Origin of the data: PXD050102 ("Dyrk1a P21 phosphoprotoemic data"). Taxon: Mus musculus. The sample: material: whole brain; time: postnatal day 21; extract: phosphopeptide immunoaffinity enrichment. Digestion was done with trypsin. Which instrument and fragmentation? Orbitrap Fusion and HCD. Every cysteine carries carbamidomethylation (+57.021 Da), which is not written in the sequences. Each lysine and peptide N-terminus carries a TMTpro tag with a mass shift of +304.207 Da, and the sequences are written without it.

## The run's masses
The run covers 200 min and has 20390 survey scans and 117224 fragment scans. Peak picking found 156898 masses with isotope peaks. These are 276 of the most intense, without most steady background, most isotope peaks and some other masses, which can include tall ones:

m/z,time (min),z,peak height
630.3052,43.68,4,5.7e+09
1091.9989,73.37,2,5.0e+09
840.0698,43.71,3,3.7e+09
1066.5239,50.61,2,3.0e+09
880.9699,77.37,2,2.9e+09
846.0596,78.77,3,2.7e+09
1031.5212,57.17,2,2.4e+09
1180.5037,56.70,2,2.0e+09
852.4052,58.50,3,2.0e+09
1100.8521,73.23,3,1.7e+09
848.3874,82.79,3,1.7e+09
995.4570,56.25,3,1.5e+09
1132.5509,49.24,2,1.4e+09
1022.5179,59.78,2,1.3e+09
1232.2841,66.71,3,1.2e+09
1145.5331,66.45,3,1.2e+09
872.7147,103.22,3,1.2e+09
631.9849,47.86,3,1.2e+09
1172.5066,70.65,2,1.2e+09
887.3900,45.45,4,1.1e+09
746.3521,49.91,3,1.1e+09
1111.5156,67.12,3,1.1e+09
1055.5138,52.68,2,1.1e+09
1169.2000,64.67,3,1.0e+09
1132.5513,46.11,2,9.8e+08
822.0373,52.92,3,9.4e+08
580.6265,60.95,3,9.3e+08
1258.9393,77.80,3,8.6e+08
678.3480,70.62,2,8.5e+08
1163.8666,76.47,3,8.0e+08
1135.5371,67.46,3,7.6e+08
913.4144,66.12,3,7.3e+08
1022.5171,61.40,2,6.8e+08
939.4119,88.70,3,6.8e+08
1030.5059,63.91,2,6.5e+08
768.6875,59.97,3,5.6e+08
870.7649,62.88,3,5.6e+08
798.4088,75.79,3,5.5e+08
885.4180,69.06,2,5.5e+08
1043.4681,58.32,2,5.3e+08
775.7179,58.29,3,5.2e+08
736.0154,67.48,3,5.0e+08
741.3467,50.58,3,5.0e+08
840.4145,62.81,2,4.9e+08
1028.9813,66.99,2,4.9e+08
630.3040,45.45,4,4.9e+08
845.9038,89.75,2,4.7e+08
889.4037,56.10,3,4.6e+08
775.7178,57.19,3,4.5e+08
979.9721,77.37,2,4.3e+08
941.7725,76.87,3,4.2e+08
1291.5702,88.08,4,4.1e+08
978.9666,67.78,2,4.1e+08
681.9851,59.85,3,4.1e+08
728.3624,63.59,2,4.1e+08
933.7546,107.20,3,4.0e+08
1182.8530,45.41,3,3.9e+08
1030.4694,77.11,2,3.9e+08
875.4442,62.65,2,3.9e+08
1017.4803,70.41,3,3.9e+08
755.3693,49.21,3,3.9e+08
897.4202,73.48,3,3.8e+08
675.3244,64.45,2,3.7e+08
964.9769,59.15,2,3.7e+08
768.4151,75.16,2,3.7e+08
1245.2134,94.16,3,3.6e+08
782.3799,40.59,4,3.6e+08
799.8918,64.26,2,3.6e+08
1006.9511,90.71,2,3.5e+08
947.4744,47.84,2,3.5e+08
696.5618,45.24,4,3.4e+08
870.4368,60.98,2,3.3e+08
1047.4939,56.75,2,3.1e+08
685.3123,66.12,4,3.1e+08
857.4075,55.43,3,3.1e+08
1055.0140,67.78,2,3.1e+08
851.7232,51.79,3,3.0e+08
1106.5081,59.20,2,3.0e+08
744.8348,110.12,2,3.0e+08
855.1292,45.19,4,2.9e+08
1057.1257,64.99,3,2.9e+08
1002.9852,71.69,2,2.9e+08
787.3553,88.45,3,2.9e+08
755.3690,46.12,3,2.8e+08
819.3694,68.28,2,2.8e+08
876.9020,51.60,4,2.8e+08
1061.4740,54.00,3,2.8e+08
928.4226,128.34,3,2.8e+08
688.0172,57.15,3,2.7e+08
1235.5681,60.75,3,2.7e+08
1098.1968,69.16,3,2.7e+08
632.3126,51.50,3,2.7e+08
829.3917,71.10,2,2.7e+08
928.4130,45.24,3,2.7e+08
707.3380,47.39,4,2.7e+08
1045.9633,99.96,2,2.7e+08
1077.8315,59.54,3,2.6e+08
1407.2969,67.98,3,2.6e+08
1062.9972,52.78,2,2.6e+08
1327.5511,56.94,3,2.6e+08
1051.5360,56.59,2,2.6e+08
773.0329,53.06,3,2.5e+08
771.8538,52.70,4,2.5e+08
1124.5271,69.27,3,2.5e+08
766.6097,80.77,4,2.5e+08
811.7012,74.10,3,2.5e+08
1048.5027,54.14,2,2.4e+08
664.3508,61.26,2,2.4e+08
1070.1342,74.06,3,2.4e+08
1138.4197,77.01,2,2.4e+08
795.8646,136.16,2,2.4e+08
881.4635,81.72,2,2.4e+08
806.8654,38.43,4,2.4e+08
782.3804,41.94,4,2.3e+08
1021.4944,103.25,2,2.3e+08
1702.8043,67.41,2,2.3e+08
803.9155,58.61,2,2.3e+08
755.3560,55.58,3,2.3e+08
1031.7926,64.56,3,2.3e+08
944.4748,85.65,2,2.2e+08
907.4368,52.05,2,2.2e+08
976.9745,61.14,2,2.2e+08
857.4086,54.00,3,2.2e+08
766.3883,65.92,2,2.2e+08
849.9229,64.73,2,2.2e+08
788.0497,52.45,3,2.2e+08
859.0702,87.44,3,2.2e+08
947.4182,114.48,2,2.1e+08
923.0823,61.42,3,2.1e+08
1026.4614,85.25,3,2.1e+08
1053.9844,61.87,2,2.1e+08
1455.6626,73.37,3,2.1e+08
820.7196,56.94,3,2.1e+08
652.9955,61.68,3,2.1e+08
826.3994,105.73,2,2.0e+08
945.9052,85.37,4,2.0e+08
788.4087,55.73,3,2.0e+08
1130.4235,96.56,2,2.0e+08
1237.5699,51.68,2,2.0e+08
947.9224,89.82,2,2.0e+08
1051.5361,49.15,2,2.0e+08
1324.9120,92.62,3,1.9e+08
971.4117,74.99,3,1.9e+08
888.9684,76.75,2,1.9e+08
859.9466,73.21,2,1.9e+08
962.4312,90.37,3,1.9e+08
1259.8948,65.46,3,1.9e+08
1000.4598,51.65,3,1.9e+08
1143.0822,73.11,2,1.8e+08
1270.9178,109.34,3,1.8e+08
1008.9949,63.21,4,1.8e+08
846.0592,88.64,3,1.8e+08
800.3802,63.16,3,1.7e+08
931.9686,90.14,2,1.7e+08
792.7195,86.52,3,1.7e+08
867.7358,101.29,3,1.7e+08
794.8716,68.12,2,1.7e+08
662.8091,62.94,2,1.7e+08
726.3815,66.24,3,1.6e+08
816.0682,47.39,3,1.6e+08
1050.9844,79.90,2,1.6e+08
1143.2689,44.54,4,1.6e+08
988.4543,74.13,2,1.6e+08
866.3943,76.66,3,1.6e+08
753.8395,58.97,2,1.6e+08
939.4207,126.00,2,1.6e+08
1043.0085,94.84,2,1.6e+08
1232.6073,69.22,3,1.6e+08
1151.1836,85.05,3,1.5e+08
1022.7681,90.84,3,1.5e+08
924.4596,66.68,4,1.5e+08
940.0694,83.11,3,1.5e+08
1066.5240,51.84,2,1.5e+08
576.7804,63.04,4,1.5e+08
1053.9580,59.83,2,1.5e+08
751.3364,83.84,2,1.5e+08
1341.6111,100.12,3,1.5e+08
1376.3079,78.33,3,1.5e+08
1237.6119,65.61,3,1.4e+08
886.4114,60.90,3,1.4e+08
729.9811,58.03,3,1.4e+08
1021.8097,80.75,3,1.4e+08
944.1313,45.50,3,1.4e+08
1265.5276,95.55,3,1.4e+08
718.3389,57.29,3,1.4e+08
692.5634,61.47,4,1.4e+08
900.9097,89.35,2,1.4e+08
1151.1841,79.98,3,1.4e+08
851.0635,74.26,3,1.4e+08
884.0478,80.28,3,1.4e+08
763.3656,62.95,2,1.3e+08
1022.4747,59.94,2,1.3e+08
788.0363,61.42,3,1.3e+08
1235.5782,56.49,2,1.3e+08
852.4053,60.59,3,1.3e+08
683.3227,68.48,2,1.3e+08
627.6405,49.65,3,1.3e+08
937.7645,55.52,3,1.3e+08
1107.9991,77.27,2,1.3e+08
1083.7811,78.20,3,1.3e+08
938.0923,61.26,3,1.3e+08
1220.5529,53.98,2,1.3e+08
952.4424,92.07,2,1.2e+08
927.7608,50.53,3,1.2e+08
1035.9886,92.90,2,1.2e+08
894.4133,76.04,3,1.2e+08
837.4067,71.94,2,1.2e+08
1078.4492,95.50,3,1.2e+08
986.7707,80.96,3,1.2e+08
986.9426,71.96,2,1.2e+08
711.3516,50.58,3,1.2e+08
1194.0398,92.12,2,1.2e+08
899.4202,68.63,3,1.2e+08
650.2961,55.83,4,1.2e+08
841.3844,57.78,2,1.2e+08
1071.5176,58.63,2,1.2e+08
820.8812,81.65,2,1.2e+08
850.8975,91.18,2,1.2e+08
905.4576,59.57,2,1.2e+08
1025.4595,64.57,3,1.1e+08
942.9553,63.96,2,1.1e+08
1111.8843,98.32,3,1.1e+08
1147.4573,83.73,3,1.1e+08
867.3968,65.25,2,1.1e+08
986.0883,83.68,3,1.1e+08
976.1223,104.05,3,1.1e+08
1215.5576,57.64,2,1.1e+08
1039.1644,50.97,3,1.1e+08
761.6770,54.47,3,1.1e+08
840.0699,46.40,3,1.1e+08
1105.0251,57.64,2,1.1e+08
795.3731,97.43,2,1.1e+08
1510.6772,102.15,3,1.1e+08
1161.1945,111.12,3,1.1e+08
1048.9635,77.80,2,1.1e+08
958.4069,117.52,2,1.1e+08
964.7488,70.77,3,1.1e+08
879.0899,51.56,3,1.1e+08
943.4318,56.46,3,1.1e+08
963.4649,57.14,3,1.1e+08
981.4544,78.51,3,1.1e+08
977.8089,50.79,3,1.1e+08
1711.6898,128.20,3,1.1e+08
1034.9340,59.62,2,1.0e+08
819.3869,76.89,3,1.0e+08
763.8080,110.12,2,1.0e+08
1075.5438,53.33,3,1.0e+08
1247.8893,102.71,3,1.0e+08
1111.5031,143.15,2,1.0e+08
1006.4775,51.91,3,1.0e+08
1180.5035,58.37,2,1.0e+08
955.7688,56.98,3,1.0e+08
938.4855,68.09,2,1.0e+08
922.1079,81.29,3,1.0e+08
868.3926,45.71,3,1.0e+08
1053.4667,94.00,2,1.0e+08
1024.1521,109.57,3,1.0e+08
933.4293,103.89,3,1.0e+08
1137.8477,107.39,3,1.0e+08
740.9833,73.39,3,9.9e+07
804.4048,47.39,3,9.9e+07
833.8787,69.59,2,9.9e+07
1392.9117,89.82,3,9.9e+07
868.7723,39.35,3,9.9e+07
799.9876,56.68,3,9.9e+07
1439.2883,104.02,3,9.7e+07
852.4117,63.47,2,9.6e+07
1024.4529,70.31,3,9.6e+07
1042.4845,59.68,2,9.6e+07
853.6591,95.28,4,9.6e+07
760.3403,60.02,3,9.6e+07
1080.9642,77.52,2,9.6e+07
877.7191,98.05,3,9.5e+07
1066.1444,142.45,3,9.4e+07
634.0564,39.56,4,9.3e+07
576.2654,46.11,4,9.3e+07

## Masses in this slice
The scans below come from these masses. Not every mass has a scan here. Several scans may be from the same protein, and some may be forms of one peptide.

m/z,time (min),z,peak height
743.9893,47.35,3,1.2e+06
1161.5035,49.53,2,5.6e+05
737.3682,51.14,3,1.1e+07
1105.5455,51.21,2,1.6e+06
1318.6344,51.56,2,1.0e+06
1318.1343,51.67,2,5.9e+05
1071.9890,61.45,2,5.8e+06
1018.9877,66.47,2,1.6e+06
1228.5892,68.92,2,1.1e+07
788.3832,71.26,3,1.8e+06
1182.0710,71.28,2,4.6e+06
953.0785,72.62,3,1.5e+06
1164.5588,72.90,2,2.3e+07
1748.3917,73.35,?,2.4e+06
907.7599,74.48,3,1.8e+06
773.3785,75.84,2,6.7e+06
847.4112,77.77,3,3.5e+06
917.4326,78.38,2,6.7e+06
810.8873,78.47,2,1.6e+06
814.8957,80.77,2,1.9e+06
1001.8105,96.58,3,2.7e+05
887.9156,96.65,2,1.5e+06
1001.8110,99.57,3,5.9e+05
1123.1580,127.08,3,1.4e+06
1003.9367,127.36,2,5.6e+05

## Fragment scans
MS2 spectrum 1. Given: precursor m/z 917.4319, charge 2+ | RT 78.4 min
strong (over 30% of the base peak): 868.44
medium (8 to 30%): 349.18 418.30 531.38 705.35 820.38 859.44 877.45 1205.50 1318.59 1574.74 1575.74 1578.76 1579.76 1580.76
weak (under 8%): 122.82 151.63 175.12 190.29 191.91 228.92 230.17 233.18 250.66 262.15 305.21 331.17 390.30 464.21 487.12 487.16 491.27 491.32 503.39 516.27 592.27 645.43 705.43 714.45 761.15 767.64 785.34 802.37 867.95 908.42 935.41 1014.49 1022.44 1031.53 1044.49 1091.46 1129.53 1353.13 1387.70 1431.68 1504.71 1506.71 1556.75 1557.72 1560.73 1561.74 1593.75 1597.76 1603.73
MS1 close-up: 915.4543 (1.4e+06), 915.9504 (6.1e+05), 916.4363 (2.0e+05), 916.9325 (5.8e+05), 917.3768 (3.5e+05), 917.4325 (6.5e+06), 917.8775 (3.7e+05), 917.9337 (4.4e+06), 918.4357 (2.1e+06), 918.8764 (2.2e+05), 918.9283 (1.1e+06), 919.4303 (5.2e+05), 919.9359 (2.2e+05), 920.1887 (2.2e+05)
Putative peptide: LINS[Phospho]SDDLQDSSR
Certainty: secure
Lower-ranked matches: none close
Source protein: Myotubularin-related protein 12 (Mtmr12, Q80TA6)
Peak identities:
175.12: y1
262.15: y2
349.18: y3
464.21: y4
592.27: y5
705.35: y6
820.38: y7
935.41: y8
1022.44: y9
418.30: b1
531.38: b2
645.43: b3
1014.49: b6
331.17: y3-H2O
802.37: y7-H2O
1091.46: y10-H3PO4
1205.50: y11-H3PO4
1318.59: y12-H3PO4
714.45: b4-H3PO4
1031.53: b7-H3PO4
1387.70: b10-H3PO4
390.30: a1
503.39: a2
868.44: parent-H3PO4²⁺
908.42: parent-H2O²⁺
305.21: cleaved tag

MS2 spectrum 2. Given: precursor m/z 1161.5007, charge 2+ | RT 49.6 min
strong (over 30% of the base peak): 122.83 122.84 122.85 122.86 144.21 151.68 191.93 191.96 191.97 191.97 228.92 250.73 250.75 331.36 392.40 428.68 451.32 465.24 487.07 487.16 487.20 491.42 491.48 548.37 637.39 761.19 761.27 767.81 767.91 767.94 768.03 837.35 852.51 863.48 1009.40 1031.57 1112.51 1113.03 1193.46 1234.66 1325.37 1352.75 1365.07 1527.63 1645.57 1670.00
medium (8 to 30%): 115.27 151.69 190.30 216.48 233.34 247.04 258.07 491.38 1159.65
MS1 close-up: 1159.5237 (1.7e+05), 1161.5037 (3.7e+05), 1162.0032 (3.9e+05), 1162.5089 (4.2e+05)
Putative peptide: CPCDGDS[Phospho]DPAPEGEK
Certainty: secure
Lower-ranked matches: none close
Source protein: Palmitoyltransferase ZDHHC6 (Zdhhc6, Q9CPV7)
Peak identities:
451.32: y1
637.39: y3
863.48: y5
1031.57: y7
465.24: b1
837.35: b4
1009.40: b6
1193.46: b8-H3PO4
1112.51: parent-H3PO4²⁺

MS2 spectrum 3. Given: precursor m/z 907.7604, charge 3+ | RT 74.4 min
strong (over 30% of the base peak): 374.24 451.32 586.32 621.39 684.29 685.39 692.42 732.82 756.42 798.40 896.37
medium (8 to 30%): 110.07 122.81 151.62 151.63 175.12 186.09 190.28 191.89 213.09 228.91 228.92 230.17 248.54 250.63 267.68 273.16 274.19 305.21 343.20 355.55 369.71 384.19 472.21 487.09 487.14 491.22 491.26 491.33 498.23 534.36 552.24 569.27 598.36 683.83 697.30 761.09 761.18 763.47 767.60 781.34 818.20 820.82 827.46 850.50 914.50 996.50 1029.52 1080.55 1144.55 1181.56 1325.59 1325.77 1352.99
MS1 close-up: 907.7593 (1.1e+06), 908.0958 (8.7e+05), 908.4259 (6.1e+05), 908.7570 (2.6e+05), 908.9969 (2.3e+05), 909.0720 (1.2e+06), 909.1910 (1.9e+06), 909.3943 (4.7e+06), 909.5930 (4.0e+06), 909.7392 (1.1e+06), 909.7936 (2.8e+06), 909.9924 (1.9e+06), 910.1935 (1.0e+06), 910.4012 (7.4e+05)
Putative peptide: S[Phospho]PDPDPTGQNALDDSAASM[Oxidation]K
Certainty: secure
Lower-ranked matches: none close
Source protein: Aftiphilin (Aftph, Q80WT5)
Peak identities:
451.32: y1
598.36: y2
685.39: y3
343.20: y3²⁺
756.42: y4
827.46: y5
914.50: y6
1029.52: y7
1144.55: y8
472.21: b1
569.27: b2
684.29: b3
781.34: b4
896.37: b5
534.36: y2-CH4SO
621.39: y3-CH4SO
692.42: y4-CH4SO
369.71: y4-H2O²⁺
763.47: y5-CH4SO
850.50: y6-CH4SO
1080.55: y8-CH4SO
586.32: b3-H3PO4
798.40: b5-H3PO4
996.50: b7-H3PO4
1181.56: b9-H3PO4
186.09: GQ internal
213.09: PD internal
384.19: PTGQ internal
498.23: PTGQN internal
305.21: cleaved tag

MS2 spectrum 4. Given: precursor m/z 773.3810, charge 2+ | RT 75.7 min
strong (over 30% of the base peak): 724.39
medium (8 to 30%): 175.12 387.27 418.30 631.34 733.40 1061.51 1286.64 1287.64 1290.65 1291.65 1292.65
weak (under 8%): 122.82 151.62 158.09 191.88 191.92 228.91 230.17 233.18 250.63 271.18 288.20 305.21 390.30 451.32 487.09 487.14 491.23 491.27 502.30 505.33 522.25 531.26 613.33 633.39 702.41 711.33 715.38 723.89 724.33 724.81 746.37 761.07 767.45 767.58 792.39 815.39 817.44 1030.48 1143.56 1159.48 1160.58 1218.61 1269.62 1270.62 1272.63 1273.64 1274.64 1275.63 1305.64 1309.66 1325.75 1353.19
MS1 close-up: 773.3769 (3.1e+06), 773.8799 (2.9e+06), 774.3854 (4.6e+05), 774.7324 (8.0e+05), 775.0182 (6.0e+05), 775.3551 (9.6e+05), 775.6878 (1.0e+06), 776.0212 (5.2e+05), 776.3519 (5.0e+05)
Putative peptide: LSQS[Phospho]DEDVIR
Certainty: secure
Lower-ranked matches: none close
Source protein: WD repeat-containing protein 26 (Wdr26, Q8C6G8)
Peak identities:
175.12: y1
288.20: y2
387.27: y3
502.30: y4
631.34: y5
746.37: y6
418.30: b1
505.33: b2
633.39: b3
1159.48: b7
158.09: y1-NH3
271.18: y2-NH3
613.33: y5-H2O
815.39: y7-H3PO4
1030.48: y9-H3PO4
702.41: b4-H3PO4
817.44: b5-H3PO4
1061.51: b7-H3PO4
1160.58: b8-H3PO4
390.30: a1
724.39: parent-H3PO4²⁺
305.21: cleaved tag

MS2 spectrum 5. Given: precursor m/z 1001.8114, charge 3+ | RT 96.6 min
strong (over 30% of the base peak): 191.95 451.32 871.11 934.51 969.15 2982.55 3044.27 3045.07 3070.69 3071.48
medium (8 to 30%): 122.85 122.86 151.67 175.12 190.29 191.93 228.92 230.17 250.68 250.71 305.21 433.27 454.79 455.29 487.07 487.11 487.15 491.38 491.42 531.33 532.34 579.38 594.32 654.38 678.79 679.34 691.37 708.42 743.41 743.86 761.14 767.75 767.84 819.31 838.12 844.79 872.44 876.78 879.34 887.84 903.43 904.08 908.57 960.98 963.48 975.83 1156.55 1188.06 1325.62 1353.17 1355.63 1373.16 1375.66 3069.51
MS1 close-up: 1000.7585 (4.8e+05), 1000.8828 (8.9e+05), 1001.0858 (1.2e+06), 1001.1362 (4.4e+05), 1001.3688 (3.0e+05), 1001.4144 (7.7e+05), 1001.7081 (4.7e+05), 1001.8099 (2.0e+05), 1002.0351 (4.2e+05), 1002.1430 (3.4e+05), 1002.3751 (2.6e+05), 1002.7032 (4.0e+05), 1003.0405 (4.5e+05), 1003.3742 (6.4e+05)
Putative peptide: QVS[Phospho]LSSTDSLDEDRVDEPDVLGSR
Certainty: uncertain
Lower-ranked matches: QVSLS[Phospho]STDSLDEDRVDEPDVLGSR [outside chance]; QVSLSS[Phospho]TDSLDEDRVDEPDVLGSR [outside chance]
Source protein: Telomerase-binding protein EST1A (Smg6, P61406)
Peak identities for the first candidate:
175.12: y1
531.33: y5
743.41: y7
872.44: y8
679.34: y12²⁺
743.86: y13²⁺
433.27: b1
532.34: b2
1188.06: b19-H3PO4²⁺
969.15: parent-H3PO4³⁺
305.21: cleaved tag

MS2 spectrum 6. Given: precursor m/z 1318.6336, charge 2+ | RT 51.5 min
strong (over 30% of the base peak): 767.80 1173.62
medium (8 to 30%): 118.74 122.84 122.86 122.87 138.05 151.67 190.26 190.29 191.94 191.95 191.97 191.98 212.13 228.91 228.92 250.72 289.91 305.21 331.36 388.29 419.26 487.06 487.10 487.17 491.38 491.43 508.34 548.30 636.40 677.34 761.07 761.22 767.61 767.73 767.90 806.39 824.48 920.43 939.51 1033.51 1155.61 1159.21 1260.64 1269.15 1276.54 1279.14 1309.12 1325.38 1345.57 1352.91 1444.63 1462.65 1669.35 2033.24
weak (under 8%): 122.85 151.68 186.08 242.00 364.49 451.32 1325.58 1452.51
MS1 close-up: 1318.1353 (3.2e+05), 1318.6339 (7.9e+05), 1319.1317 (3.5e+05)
Putative peptide: NEEENIY[Phospho]SVPHDSTQGK selected as M+1
Certainty: secure
Lower-ranked matches: none close
Source protein: Rho GTPase-activating protein 35 (Arhgap35, Q91YM2)
Peak identities:
451.32: y1
508.34: y2
636.40: y3
824.48: y5
939.51: y6
1173.62: y8
419.26: b1
548.30: b2
677.34: b3
806.39: b4
920.43: b5
1033.51: b6
1276.54: b7
1462.65: b9
1155.61: y8-H2O
1345.57: b8-H2O
1444.63: b9-H2O
1269.15: parent-H3PO4²⁺
1309.12: parent-H2O²⁺
305.21: cleaved tag

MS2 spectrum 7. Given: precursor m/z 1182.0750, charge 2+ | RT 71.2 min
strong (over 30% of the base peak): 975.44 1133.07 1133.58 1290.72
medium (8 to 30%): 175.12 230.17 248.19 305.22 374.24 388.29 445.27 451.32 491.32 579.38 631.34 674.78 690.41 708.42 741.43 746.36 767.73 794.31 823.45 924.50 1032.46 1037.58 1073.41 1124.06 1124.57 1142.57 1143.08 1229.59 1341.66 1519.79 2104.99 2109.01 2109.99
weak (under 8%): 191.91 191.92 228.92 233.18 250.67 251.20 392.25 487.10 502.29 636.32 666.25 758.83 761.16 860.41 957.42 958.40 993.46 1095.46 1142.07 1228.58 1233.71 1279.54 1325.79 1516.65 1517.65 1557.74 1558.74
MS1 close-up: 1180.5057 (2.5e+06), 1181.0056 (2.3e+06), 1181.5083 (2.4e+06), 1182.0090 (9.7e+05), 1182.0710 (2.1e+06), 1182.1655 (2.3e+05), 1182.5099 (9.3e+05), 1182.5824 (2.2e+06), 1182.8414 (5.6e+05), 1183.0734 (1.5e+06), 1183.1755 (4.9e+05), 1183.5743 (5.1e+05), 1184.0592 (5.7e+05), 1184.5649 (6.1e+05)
Putative peptide: S[Phospho]AGEDNDGPVLTDEQK
Certainty: secure
Lower-ranked matches: none close
Source protein: ADP-ribosylation factor-like protein 6-interacting protein 4 (Arl6ip4, Q9JM93)
Peak identities:
451.32: y1
579.38: y2
708.42: y3
823.45: y4
924.50: y5
1037.58: y6
1233.71: y8
1290.72: y9
1519.79: y11
1073.41: b7
690.41: y3-H2O
445.27: b2-H3PO4
502.29: b3-H3PO4
631.34: b4-H3PO4
746.36: b5-H3PO4
860.41: b6-H3PO4
975.44: b7-H3PO4
1032.46: b8-H3PO4
1228.58: b10-H3PO4
1341.66: b11-H3PO4
1557.74: b13-H3PO4
1133.07: parent-H3PO4²⁺
305.22: cleaved tag
1133.58: parent-H3PO4²⁺ iso1
1229.59: b10-H3PO4 iso1
1558.74: b13-H3PO4 iso1

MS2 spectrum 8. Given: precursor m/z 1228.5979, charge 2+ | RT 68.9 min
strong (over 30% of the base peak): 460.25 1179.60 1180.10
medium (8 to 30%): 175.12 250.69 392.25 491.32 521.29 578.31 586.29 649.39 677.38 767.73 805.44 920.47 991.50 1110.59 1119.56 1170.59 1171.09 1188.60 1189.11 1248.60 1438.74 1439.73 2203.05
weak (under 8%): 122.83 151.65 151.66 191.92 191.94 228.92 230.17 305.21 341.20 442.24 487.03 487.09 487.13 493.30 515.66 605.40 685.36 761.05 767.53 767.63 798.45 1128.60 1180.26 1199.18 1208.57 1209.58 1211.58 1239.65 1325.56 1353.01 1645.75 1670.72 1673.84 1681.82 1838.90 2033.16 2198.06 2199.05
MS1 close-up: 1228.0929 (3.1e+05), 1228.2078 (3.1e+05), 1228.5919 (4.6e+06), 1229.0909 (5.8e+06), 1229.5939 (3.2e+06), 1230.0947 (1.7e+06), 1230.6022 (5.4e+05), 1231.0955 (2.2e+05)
Putative peptide: SEGVQDAQEPQSLVGS[Phospho]PSTR
Certainty: probable
Lower-ranked matches: none close
Source protein: a variant or close relative of Rho guanine nucleotide exchange factor 12 (Arhgef12, Q8R4H2)
Peak identities:
175.12: y1
460.25: y4
1208.57: y11
392.25: b1
521.29: b2
578.31: b3
677.38: b4
805.44: b5
920.47: b6
991.50: b7
1119.56: b8
1248.60: b9
1673.84: b13
442.24: y4-H2O
586.29: y6-H3PO4
685.36: y7-H3PO4
798.45: y8-H3PO4
1110.59: y11-H3PO4
1239.65: y12-H3PO4
1438.74: y14-H3PO4
1681.82: y16-H3PO4
493.30: a2
649.39: a4
1179.60: parent-H3PO4²⁺
305.21: cleaved tag
1180.10: parent-H3PO4²⁺ iso1
1439.73: y14-H3PO4 iso1

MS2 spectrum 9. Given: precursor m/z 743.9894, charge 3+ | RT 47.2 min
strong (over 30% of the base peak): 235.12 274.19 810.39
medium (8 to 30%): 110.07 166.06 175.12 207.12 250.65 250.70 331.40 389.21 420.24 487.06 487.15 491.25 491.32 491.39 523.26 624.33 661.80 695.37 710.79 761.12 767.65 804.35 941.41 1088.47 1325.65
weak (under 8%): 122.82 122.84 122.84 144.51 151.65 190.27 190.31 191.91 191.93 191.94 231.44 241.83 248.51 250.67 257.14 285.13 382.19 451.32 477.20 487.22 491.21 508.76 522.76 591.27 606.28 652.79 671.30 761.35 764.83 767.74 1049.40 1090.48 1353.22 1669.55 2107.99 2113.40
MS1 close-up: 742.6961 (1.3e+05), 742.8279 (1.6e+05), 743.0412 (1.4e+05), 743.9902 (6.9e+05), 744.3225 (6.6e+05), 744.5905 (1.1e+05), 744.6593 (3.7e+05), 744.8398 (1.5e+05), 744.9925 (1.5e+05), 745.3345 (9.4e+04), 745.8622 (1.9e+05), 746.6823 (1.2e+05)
Putative peptide: DGFADPHFHS[Phospho]GSSDDVR
Certainty: uncertain
Lower-ranked matches: DGFADPHFHSGS[Phospho]SDDVR [uncertain]
Source protein: Vascular endothelial growth factor receptor 1 (Flt1, P35969)
Peak identities for the first candidate:
175.12: y1
274.19: y2
389.21: y3
591.27: y5
710.79: y12²⁺
420.24: b1
624.33: b3
695.37: b4
810.39: b5
522.76: b7²⁺
804.35: y8-H3PO4
941.41: y9-H3PO4
1088.47: y10-H3PO4
661.80: y12-H3PO4²⁺
207.12: PH-CO internal
235.12: PH internal
257.14: HF-CO internal
285.13: HF internal
382.19: PHF internal
110.07: imm. H

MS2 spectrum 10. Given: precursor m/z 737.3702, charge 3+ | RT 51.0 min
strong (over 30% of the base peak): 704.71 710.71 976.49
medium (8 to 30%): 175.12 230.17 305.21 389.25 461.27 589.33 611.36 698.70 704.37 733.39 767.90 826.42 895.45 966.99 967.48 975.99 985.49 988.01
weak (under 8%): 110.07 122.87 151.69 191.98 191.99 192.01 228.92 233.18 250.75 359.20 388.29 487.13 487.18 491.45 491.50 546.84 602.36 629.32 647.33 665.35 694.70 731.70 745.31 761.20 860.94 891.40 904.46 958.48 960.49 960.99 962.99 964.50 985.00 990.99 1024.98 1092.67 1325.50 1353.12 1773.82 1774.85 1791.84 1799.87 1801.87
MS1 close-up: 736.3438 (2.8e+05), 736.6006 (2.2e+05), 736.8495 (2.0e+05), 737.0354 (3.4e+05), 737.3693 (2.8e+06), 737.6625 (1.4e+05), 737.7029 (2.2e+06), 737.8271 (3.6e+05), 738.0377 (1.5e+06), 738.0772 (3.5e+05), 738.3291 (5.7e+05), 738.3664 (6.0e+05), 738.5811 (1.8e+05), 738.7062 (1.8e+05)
Putative peptide: SS[Phospho]AN[Deamidated]EDEAKAETIR
Certainty: probable
Lower-ranked matches: none close
Source protein: Synapsin-2 (Syn2, Q64332)
Peak identities:
175.12: y1
389.25: y3
589.33: y5
1092.67: y7
546.84: y7²⁺
611.36: y8²⁺
733.39: y10²⁺
826.42: y12²⁺
745.31: b4
602.36: y8-H2O²⁺
860.94: y13-H3PO4²⁺
461.27: b2-H3PO4
647.33: b4-H3PO4
891.40: b6-H3PO4
704.71: parent-H3PO4³⁺
731.70: parent-NH3³⁺
305.21: cleaved tag

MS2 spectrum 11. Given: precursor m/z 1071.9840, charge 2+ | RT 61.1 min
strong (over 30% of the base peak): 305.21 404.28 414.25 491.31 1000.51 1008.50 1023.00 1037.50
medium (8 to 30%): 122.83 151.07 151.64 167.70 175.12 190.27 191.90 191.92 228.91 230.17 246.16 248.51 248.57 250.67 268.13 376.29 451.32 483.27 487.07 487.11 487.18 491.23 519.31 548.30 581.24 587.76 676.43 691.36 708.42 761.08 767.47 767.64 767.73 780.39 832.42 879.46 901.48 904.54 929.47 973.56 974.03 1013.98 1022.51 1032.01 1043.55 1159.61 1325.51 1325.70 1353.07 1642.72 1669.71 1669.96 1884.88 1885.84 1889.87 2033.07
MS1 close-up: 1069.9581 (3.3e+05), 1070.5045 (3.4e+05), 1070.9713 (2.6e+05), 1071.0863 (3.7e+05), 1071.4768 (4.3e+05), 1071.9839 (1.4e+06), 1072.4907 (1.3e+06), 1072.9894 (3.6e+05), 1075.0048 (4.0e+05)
Putative peptide: VSCEVEPPGTSDS[Phospho]PAAR
Certainty: secure
Lower-ranked matches: none close
Source protein: Ral guanine nucleotide dissociation stimulator-like 2 (Rgl2, Q61193)
Peak identities:
175.12: y1
246.16: y2
414.25: y4
581.24: y5
404.28: b1
780.39: b4
879.46: b5
1008.50: b6
483.27: y5-H3PO4
1037.50: y11-H3PO4
376.29: a1
1023.00: parent-H3PO4²⁺
305.21: cleaved tag

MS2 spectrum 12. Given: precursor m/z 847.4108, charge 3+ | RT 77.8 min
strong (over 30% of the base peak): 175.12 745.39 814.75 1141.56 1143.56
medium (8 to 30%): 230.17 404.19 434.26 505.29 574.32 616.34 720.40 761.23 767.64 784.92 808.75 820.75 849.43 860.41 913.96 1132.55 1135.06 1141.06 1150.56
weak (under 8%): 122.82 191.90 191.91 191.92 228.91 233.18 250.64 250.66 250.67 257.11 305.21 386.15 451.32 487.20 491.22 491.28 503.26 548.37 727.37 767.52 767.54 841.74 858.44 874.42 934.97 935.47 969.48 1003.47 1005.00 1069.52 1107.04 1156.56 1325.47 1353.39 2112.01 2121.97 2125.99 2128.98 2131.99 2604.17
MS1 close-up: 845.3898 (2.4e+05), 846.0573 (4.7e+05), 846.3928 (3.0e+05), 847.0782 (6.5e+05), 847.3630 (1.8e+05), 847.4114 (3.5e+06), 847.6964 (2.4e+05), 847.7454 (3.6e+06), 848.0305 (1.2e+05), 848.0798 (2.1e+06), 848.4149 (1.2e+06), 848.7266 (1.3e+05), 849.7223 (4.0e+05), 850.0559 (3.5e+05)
Putative peptide: EAS[Phospho]GNEEFKDEIVNDR
Certainty: secure
Lower-ranked matches: none close
Source protein: Telomerase-binding protein EST1A (Smg6, P61406)
Peak identities:
175.12: y1
404.19: y3
503.26: y4
616.34: y5
745.39: y6
860.41: y7
720.40: y9²⁺
784.92: y10²⁺
849.43: y11²⁺
934.97: y13²⁺
434.26: b1
505.29: b2
727.37: y6-H2O
969.48: y14-H3PO4²⁺
1005.00: y15-H3PO4²⁺
574.32: b3-H3PO4
874.42: b6-H3PO4
1003.47: b7-H3PO4
913.96: b11-H3PO4²⁺
814.75: parent-H3PO4³⁺
841.74: parent-NH3³⁺
305.21: cleaved tag
935.47: y13²⁺ iso1

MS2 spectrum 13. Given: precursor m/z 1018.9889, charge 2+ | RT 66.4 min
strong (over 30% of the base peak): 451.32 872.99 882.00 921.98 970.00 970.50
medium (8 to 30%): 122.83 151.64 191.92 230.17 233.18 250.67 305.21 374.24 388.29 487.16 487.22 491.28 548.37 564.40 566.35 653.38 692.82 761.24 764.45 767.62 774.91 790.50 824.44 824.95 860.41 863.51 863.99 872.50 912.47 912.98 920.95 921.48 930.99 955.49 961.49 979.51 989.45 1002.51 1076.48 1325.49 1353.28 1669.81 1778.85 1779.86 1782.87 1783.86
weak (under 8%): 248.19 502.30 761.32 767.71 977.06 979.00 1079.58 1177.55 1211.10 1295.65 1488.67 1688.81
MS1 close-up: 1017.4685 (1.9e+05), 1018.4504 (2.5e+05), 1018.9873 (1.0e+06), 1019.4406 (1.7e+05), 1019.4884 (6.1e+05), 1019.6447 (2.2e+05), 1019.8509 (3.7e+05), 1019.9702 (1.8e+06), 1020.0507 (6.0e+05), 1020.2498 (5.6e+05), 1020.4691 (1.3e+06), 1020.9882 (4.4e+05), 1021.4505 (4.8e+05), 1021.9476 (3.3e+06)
Putative peptide: S[Phospho]QGGEDESPLSDK
Certainty: secure
Lower-ranked matches: none close
Source protein: Repressor of RNA polymerase III transcription MAF1 homolog (Maf1, Q9D0U6)
Peak identities:
451.32: y1
566.35: y2
653.38: y3
863.51: y5
1079.58: y7
502.30: b2-H3PO4
860.41: b6-H3PO4
989.45: b7-H3PO4
1076.48: b8-H3PO4
1488.67: b12-H3PO4
970.00: parent-H3PO4²⁺
305.21: cleaved tag
970.50: parent-H3PO4²⁺ iso1

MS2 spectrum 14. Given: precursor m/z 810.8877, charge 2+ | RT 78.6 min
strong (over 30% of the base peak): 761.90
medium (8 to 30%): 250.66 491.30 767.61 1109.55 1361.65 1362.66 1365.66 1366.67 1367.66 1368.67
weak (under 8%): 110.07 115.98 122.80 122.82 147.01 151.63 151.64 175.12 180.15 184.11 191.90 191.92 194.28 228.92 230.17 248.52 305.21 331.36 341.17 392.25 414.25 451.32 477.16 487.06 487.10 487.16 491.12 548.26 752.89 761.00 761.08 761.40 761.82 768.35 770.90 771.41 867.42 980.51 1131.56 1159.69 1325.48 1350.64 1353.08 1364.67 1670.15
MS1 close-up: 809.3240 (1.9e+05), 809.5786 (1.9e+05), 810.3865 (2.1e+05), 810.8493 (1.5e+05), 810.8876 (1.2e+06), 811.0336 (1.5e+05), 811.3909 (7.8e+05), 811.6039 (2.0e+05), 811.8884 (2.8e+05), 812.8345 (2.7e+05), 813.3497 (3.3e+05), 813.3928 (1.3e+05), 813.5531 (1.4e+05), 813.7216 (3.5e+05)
Putative peptide: SSECVLELGS[Phospho]R
Certainty: secure
Lower-ranked matches: none close
Source protein: Plexin-B1 (Plxnb1, Q8CJH3)
Peak identities:
175.12: y1
392.25: b1
768.35: b4
867.42: b5
980.51: b6
1109.55: b7
414.25: y4-H3PO4
1131.56: y10-H3PO4
761.90: parent-H3PO4²⁺
305.21: cleaved tag

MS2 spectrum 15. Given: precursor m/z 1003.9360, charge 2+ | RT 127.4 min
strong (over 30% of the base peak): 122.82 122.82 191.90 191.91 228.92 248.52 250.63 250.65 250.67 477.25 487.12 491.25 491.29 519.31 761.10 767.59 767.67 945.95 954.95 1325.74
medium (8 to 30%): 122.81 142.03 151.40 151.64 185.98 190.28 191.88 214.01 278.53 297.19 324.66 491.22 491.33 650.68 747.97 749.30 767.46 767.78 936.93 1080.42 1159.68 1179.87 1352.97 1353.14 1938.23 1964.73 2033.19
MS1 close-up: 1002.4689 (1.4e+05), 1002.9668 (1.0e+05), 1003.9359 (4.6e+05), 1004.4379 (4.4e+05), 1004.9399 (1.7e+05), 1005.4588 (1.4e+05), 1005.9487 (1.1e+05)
Putative peptide: unknown

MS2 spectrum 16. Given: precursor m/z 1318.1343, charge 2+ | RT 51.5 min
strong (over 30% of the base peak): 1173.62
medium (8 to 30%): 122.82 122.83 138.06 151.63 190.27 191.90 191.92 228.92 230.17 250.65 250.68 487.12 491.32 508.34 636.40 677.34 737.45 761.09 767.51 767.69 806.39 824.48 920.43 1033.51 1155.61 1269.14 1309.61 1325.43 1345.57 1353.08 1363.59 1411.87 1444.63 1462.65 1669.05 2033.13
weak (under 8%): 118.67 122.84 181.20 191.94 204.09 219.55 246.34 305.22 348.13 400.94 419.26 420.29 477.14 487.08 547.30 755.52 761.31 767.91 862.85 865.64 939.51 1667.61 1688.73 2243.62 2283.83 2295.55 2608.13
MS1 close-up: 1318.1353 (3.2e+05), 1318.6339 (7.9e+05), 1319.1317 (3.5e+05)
Putative peptide: NEEENIY[Phospho]SVPHDSTQGK
Certainty: secure
Lower-ranked matches: none close
Source protein: Rho GTPase-activating protein 35 (Arhgap35, Q91YM2)
Peak identities:
508.34: y2
636.40: y3
737.45: y4
824.48: y5
939.51: y6
1173.62: y8
419.26: b1
677.34: b3
806.39: b4
920.43: b5
1033.51: b6
1363.59: b8
1462.65: b9
491.32: y2-NH3
1155.61: y8-H2O
1345.57: b8-H2O
1444.63: b9-H2O
1269.14: parent-H3PO4²⁺
1309.61: parent-NH3²⁺
305.22: cleaved tag

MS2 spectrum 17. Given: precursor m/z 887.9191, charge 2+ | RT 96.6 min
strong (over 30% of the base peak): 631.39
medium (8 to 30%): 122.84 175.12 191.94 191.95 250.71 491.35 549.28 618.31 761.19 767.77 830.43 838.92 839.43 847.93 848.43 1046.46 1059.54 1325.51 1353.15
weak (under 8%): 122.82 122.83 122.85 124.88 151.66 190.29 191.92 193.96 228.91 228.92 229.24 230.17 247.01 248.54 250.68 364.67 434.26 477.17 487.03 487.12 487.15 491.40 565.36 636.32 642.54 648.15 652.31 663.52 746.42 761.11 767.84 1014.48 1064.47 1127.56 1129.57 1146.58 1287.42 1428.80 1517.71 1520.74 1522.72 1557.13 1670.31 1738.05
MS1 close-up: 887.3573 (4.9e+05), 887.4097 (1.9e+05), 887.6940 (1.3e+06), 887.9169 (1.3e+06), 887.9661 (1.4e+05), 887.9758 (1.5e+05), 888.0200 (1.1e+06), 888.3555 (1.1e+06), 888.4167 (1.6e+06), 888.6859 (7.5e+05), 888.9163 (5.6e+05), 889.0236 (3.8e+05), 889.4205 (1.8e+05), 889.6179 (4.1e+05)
Putative peptide: EDS[Phospho]PSEDPVFLR
Certainty: probable
Lower-ranked matches: none close
Source protein: cGMP-dependent protein kinase 1 (Prkg1, P0C605)
Peak identities:
175.12: y1
631.39: y5
746.42: y6
1059.54: y9
434.26: b1
549.28: b2
618.31: b3-H3PO4
1046.46: b7-H3PO4
838.92: parent-H3PO4²⁺
839.43: parent-H3PO4²⁺ iso1

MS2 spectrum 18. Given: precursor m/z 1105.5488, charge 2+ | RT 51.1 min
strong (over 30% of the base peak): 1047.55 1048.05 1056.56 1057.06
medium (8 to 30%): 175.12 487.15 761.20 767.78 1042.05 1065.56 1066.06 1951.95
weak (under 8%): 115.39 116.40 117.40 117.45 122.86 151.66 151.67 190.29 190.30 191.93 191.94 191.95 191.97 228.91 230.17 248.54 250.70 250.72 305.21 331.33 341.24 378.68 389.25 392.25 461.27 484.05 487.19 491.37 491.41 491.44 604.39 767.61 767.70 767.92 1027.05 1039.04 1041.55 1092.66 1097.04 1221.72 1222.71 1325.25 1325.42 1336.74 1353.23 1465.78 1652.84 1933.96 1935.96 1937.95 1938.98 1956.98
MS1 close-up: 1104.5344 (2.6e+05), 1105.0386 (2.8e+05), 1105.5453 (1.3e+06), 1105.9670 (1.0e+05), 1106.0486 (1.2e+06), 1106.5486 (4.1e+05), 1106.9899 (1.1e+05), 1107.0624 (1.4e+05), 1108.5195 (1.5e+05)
Putative peptide: SS[Phospho]ANEDEAKAETIR selected as M+1
Certainty: favoured
Lower-ranked matches: SS[Phospho]AN[Deamidated]EDEAKAETIR [outside chance]; S[Phospho]SANEDEAKAETIR selected as M+1 [outside chance]
Source protein: Synapsin-2 (Syn2, Q64332)
Peak identities for the first candidate:
175.12: y1
389.25: y3
1092.66: y7
1221.72: y8
1336.74: y9
1465.78: y10
392.25: b1
461.27: b2-H3PO4
305.21: cleaved tag
1222.71: y8 iso1

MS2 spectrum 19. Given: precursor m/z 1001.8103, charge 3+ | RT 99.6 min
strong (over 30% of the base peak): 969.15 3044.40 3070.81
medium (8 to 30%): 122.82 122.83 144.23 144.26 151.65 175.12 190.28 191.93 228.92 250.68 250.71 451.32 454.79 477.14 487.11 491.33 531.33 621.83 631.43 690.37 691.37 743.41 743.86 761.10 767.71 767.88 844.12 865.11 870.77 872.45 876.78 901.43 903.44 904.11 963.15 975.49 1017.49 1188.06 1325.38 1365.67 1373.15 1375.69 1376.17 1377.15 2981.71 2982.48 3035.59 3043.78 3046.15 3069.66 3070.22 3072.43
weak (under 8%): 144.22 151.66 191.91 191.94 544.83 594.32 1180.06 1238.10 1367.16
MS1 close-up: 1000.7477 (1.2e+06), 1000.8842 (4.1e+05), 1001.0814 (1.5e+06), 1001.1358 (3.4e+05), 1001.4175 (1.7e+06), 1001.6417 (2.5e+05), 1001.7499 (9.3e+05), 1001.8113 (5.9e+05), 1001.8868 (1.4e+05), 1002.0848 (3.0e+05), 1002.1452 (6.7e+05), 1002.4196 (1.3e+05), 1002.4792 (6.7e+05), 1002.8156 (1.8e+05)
Putative peptide: QVS[Phospho]LSSTDSLDEDRVDEPDVLGSR
Certainty: uncertain
Lower-ranked matches: QVSLS[Phospho]STDSLDEDRVDEPDVLGSR [outside chance]; QVSLSS[Phospho]TDSLDEDRVDEPDVLGSR [outside chance]; QVSLSST[Phospho]DSLDEDRVDEPDVLGSR [outside chance]
Source protein: Telomerase-binding protein EST1A (Smg6, P61406)
Peak identities for the first candidate:
175.12: y1
531.33: y5
743.41: y7
872.45: y8
621.83: y11²⁺
743.86: y13²⁺
901.43: y16²⁺
1017.49: b16-H3PO4²⁺
1188.06: b19-H3PO4²⁺
969.15: parent-H3PO4³⁺

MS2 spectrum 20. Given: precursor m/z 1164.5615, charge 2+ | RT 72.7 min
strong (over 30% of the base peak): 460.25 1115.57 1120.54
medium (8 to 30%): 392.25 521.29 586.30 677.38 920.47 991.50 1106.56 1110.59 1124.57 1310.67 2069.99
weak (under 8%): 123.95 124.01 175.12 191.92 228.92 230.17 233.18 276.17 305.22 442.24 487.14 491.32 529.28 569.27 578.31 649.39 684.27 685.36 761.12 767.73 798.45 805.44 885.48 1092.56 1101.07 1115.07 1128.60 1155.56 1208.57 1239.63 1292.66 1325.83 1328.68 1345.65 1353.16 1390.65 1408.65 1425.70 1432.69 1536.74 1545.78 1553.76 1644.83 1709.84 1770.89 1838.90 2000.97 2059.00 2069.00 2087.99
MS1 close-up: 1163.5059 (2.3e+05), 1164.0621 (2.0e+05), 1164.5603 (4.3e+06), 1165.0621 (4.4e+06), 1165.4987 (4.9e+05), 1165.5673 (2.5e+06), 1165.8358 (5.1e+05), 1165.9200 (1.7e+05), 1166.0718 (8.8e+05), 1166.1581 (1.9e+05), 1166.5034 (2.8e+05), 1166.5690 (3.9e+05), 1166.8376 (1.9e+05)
Putative peptide: SEGVQDAEPQSLVGS[Phospho]PSTR
Certainty: secure
Lower-ranked matches: none close
Source protein: Rho guanine nucleotide exchange factor 12 (Arhgef12, Q8R4H2)
Peak identities:
175.12: y1
276.17: y2
460.25: y4
684.27: y6
1208.57: y11
1408.65: y13
392.25: b1
521.29: b2
578.31: b3
677.38: b4
805.44: b5
920.47: b6
991.50: b7
1120.54: b8
1345.65: b10
1432.69: b11
1545.78: b12
1644.83: b13
442.24: y4-H2O
529.28: y5-H3PO4
586.30: y6-H3PO4
685.36: y7-H3PO4
798.45: y8-H3PO4
885.48: y9-H3PO4
1110.59: y11-H3PO4
1239.63: y12-H3PO4
1310.67: y13-H3PO4
1390.65: y13-H2O
1425.70: y14-H3PO4
1553.76: y15-H3PO4
1709.84: y17-H3PO4
1838.90: y18-H3PO4
1770.89: b15-H3PO4
649.39: a4
1115.57: parent-H3PO4²⁺
1155.56: parent-H2O²⁺
305.22: cleaved tag

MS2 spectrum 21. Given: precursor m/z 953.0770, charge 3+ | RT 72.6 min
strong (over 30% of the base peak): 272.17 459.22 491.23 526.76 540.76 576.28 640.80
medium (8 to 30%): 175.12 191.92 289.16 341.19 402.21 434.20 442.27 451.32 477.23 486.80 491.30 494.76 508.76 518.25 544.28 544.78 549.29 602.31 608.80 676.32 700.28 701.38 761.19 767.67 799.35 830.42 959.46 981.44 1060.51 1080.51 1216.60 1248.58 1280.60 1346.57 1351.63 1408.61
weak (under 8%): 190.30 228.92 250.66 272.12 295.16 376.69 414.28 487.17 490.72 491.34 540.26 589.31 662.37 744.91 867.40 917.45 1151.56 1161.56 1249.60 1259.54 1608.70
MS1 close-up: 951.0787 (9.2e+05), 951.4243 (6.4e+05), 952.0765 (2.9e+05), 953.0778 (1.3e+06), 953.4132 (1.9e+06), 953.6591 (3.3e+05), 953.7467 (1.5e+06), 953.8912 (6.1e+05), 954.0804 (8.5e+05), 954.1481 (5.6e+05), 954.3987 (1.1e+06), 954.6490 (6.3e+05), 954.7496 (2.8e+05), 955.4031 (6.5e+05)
Putative peptide: HM[Oxidation]YDNVAEACSTTEEVFNS[Phospho]PR
Certainty: secure
Lower-ranked matches: none close
Source protein: Rho GTPase-activating protein 35 (Arhgap35, Q91YM2)
Peak identities:
175.12: y1
272.17: y2
700.28: y5
799.35: y6
1259.54: y10
1346.57: y11
442.27: b1
589.31: b2
295.16: b2²⁺
376.69: b3²⁺
867.40: b4
434.20: b4²⁺
981.44: b5
491.23: b5²⁺
1080.51: b6
540.76: b6²⁺
1151.56: b7
576.28: b7²⁺
1280.60: b8
640.80: b8²⁺
1351.63: b9
676.32: b9²⁺
341.19: y3-H3PO4
602.31: y5-H3PO4
701.38: y6-H3PO4
830.42: y7-H3PO4
959.46: y8-H3PO4
1060.51: y9-H3PO4
1161.56: y10-H3PO4
1248.58: y11-H3PO4
1408.61: y12-H3PO4
1608.70: y14-H3PO4
917.45: b5-CH4SO
1216.60: b8-CH4SO
414.28: a1
272.12: AEA internal

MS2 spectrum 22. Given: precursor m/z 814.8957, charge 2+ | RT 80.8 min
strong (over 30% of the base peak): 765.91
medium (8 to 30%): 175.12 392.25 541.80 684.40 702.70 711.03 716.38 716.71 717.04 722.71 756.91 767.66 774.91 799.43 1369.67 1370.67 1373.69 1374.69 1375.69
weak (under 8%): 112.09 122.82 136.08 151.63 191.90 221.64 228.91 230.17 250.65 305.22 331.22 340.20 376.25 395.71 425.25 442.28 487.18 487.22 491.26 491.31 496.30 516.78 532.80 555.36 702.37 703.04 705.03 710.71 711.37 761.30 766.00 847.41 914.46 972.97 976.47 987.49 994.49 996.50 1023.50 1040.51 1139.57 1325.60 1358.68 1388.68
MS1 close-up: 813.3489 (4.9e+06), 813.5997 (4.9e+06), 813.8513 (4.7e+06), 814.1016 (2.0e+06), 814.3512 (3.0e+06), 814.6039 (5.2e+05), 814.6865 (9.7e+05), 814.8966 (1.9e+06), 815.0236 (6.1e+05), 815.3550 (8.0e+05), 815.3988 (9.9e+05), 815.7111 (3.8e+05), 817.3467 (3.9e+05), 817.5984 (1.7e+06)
Putative peptide: SVGS[Phospho]DDELGPIR
Certainty: secure
Lower-ranked matches: none close
Source protein: Rho GTPase-activating protein 35 (Arhgap35, Q91YM2)
Peak identities:
175.12: y1
442.28: y4
555.36: y5
684.40: y6
799.43: y7
914.46: y8
392.25: b1
491.31: b2
425.25: y4-NH3
1040.51: y10-H3PO4
1139.57: y11-H3PO4
847.41: b6-H3PO4
765.91: parent-H3PO4²⁺
112.09: imm. R-NH3
305.22: cleaved tag

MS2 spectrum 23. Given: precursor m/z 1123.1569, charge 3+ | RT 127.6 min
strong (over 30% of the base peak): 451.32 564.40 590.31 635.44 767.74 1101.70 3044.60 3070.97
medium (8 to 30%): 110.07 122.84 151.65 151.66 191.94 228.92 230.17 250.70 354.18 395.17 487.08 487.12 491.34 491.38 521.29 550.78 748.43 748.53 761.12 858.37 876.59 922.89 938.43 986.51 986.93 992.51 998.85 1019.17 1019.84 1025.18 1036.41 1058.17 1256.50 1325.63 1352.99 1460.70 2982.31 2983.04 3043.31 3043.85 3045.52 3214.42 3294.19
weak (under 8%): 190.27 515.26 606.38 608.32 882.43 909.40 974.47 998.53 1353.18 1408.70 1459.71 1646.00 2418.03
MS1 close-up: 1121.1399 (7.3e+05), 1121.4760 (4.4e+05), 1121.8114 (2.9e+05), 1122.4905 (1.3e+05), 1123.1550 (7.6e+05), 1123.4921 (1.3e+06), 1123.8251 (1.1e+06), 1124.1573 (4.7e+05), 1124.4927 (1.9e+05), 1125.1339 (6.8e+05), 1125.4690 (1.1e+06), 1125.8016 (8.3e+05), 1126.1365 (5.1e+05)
Putative peptide: SESPT[Phospho]ADS[Phospho]DAS[Phospho]S[Phospho]LHEQPQQIAIK
Certainty: favoured
Lower-ranked matches: SES[Phospho]PTADS[Phospho]DAS[Phospho]S[Phospho]LHEQPQQIAIK [outside chance]
Source protein: Microfibrillar-associated protein 3-like (Mfap3l, Q9D3X9)
Peak identities for the first candidate:
451.32: y1
564.40: y2
635.44: y3
748.53: y4
876.59: y5
1101.70: y7
748.43: y10²⁺
521.29: b2
608.32: b3
590.31: b3-H2O
974.47: b7-H3PO4
1256.50: b9-H3PO4
354.18: QPQ internal
395.17: HEQ internal
110.07: imm. H

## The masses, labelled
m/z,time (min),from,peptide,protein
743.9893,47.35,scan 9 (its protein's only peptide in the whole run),DGFADPHFHS[Phospho]GSSDDVR (site uncertain),Flt1 (rests on one peptide)
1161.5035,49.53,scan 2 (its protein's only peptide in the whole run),CPCDGDS[Phospho]DPAPEGEK,Zdhhc6 (rests on one peptide)
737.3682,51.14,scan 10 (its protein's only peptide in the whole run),SS[Phospho]AN[Deamidated]EDEAKAETIR,Syn2 (rests on one peptide)
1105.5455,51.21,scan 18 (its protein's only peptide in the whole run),SS[Phospho]ANEDEAKAETIR selected as M+1 (modification uncertain),Syn2 (rests on one peptide)
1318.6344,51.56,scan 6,NEEENIY[Phospho]SVPHDSTQGK selected as M+1,Arhgap35
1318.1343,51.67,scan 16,NEEENIY[Phospho]SVPHDSTQGK,Arhgap35
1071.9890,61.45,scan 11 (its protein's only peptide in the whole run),VSCEVEPPGTSDS[Phospho]PAAR,Rgl2 (rests on one peptide)
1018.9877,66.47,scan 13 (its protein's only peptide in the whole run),S[Phospho]QGGEDESPLSDK,Maf1 (rests on one peptide)
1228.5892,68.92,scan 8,SEGVQDAQEPQSLVGS[Phospho]PSTR,a variant or close relative of Arhgef12
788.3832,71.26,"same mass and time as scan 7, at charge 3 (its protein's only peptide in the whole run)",S[Phospho]AGEDNDGPVLTDEQK,Arl6ip4 (rests on one peptide)
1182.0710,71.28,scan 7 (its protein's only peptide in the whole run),S[Phospho]AGEDNDGPVLTDEQK,Arl6ip4 (rests on one peptide)
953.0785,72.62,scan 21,HM[Oxidation]YDNVAEACSTTEEVFNS[Phospho]PR,Arhgap35
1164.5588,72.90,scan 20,SEGVQDAEPQSLVGS[Phospho]PSTR,Arhgef12
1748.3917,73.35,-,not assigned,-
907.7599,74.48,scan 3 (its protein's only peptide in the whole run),S[Phospho]PDPDPTGQNALDDSAASM[Oxidation]K,Aftph (rests on one peptide)
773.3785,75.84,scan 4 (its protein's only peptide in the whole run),LSQS[Phospho]DEDVIR,Wdr26 (rests on one peptide)
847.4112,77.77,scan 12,EAS[Phospho]GNEEFKDEIVNDR,Smg6
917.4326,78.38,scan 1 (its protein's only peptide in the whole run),LINS[Phospho]SDDLQDSSR,Mtmr12 (rests on one peptide)
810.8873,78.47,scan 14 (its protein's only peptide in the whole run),SSECVLELGS[Phospho]R,Plxnb1 (rests on one peptide)
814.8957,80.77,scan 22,SVGS[Phospho]DDELGPIR,Arhgap35
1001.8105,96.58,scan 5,QVS[Phospho]LSSTDSLDEDRVDEPDVLGSR (site uncertain),Smg6
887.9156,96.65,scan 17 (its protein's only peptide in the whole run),EDS[Phospho]PSEDPVFLR,Prkg1 (rests on one peptide)
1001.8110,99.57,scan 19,QVS[Phospho]LSSTDSLDEDRVDEPDVLGSR (site uncertain),Smg6
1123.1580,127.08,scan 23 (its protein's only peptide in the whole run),SESPT[Phospho]ADS[Phospho]DAS[Phospho]S[Phospho]LHEQPQQIAIK (site uncertain),Mfap3l (rests on one peptide)
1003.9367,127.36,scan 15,not assigned,-

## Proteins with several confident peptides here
- Scans 5, 12 and 19: 2 peptides of Telomerase-binding protein EST1A (Smg6, P61406). These scans cover residues 67-82 and 294-317 of its 1418 residues.
- Scans 6, 16, 21 and 22: 3 peptides of Rho GTPase-activating protein 35 (Arhgap35, Q91YM2). These scans cover residues 952-972, 1099-1115 and 1176-1187 of its 1499 residues.
- Scans 8 and 20: 2 peptides of Rho guanine nucleotide exchange factor 12 (Arhgef12, Q8R4H2) or of its close relatives.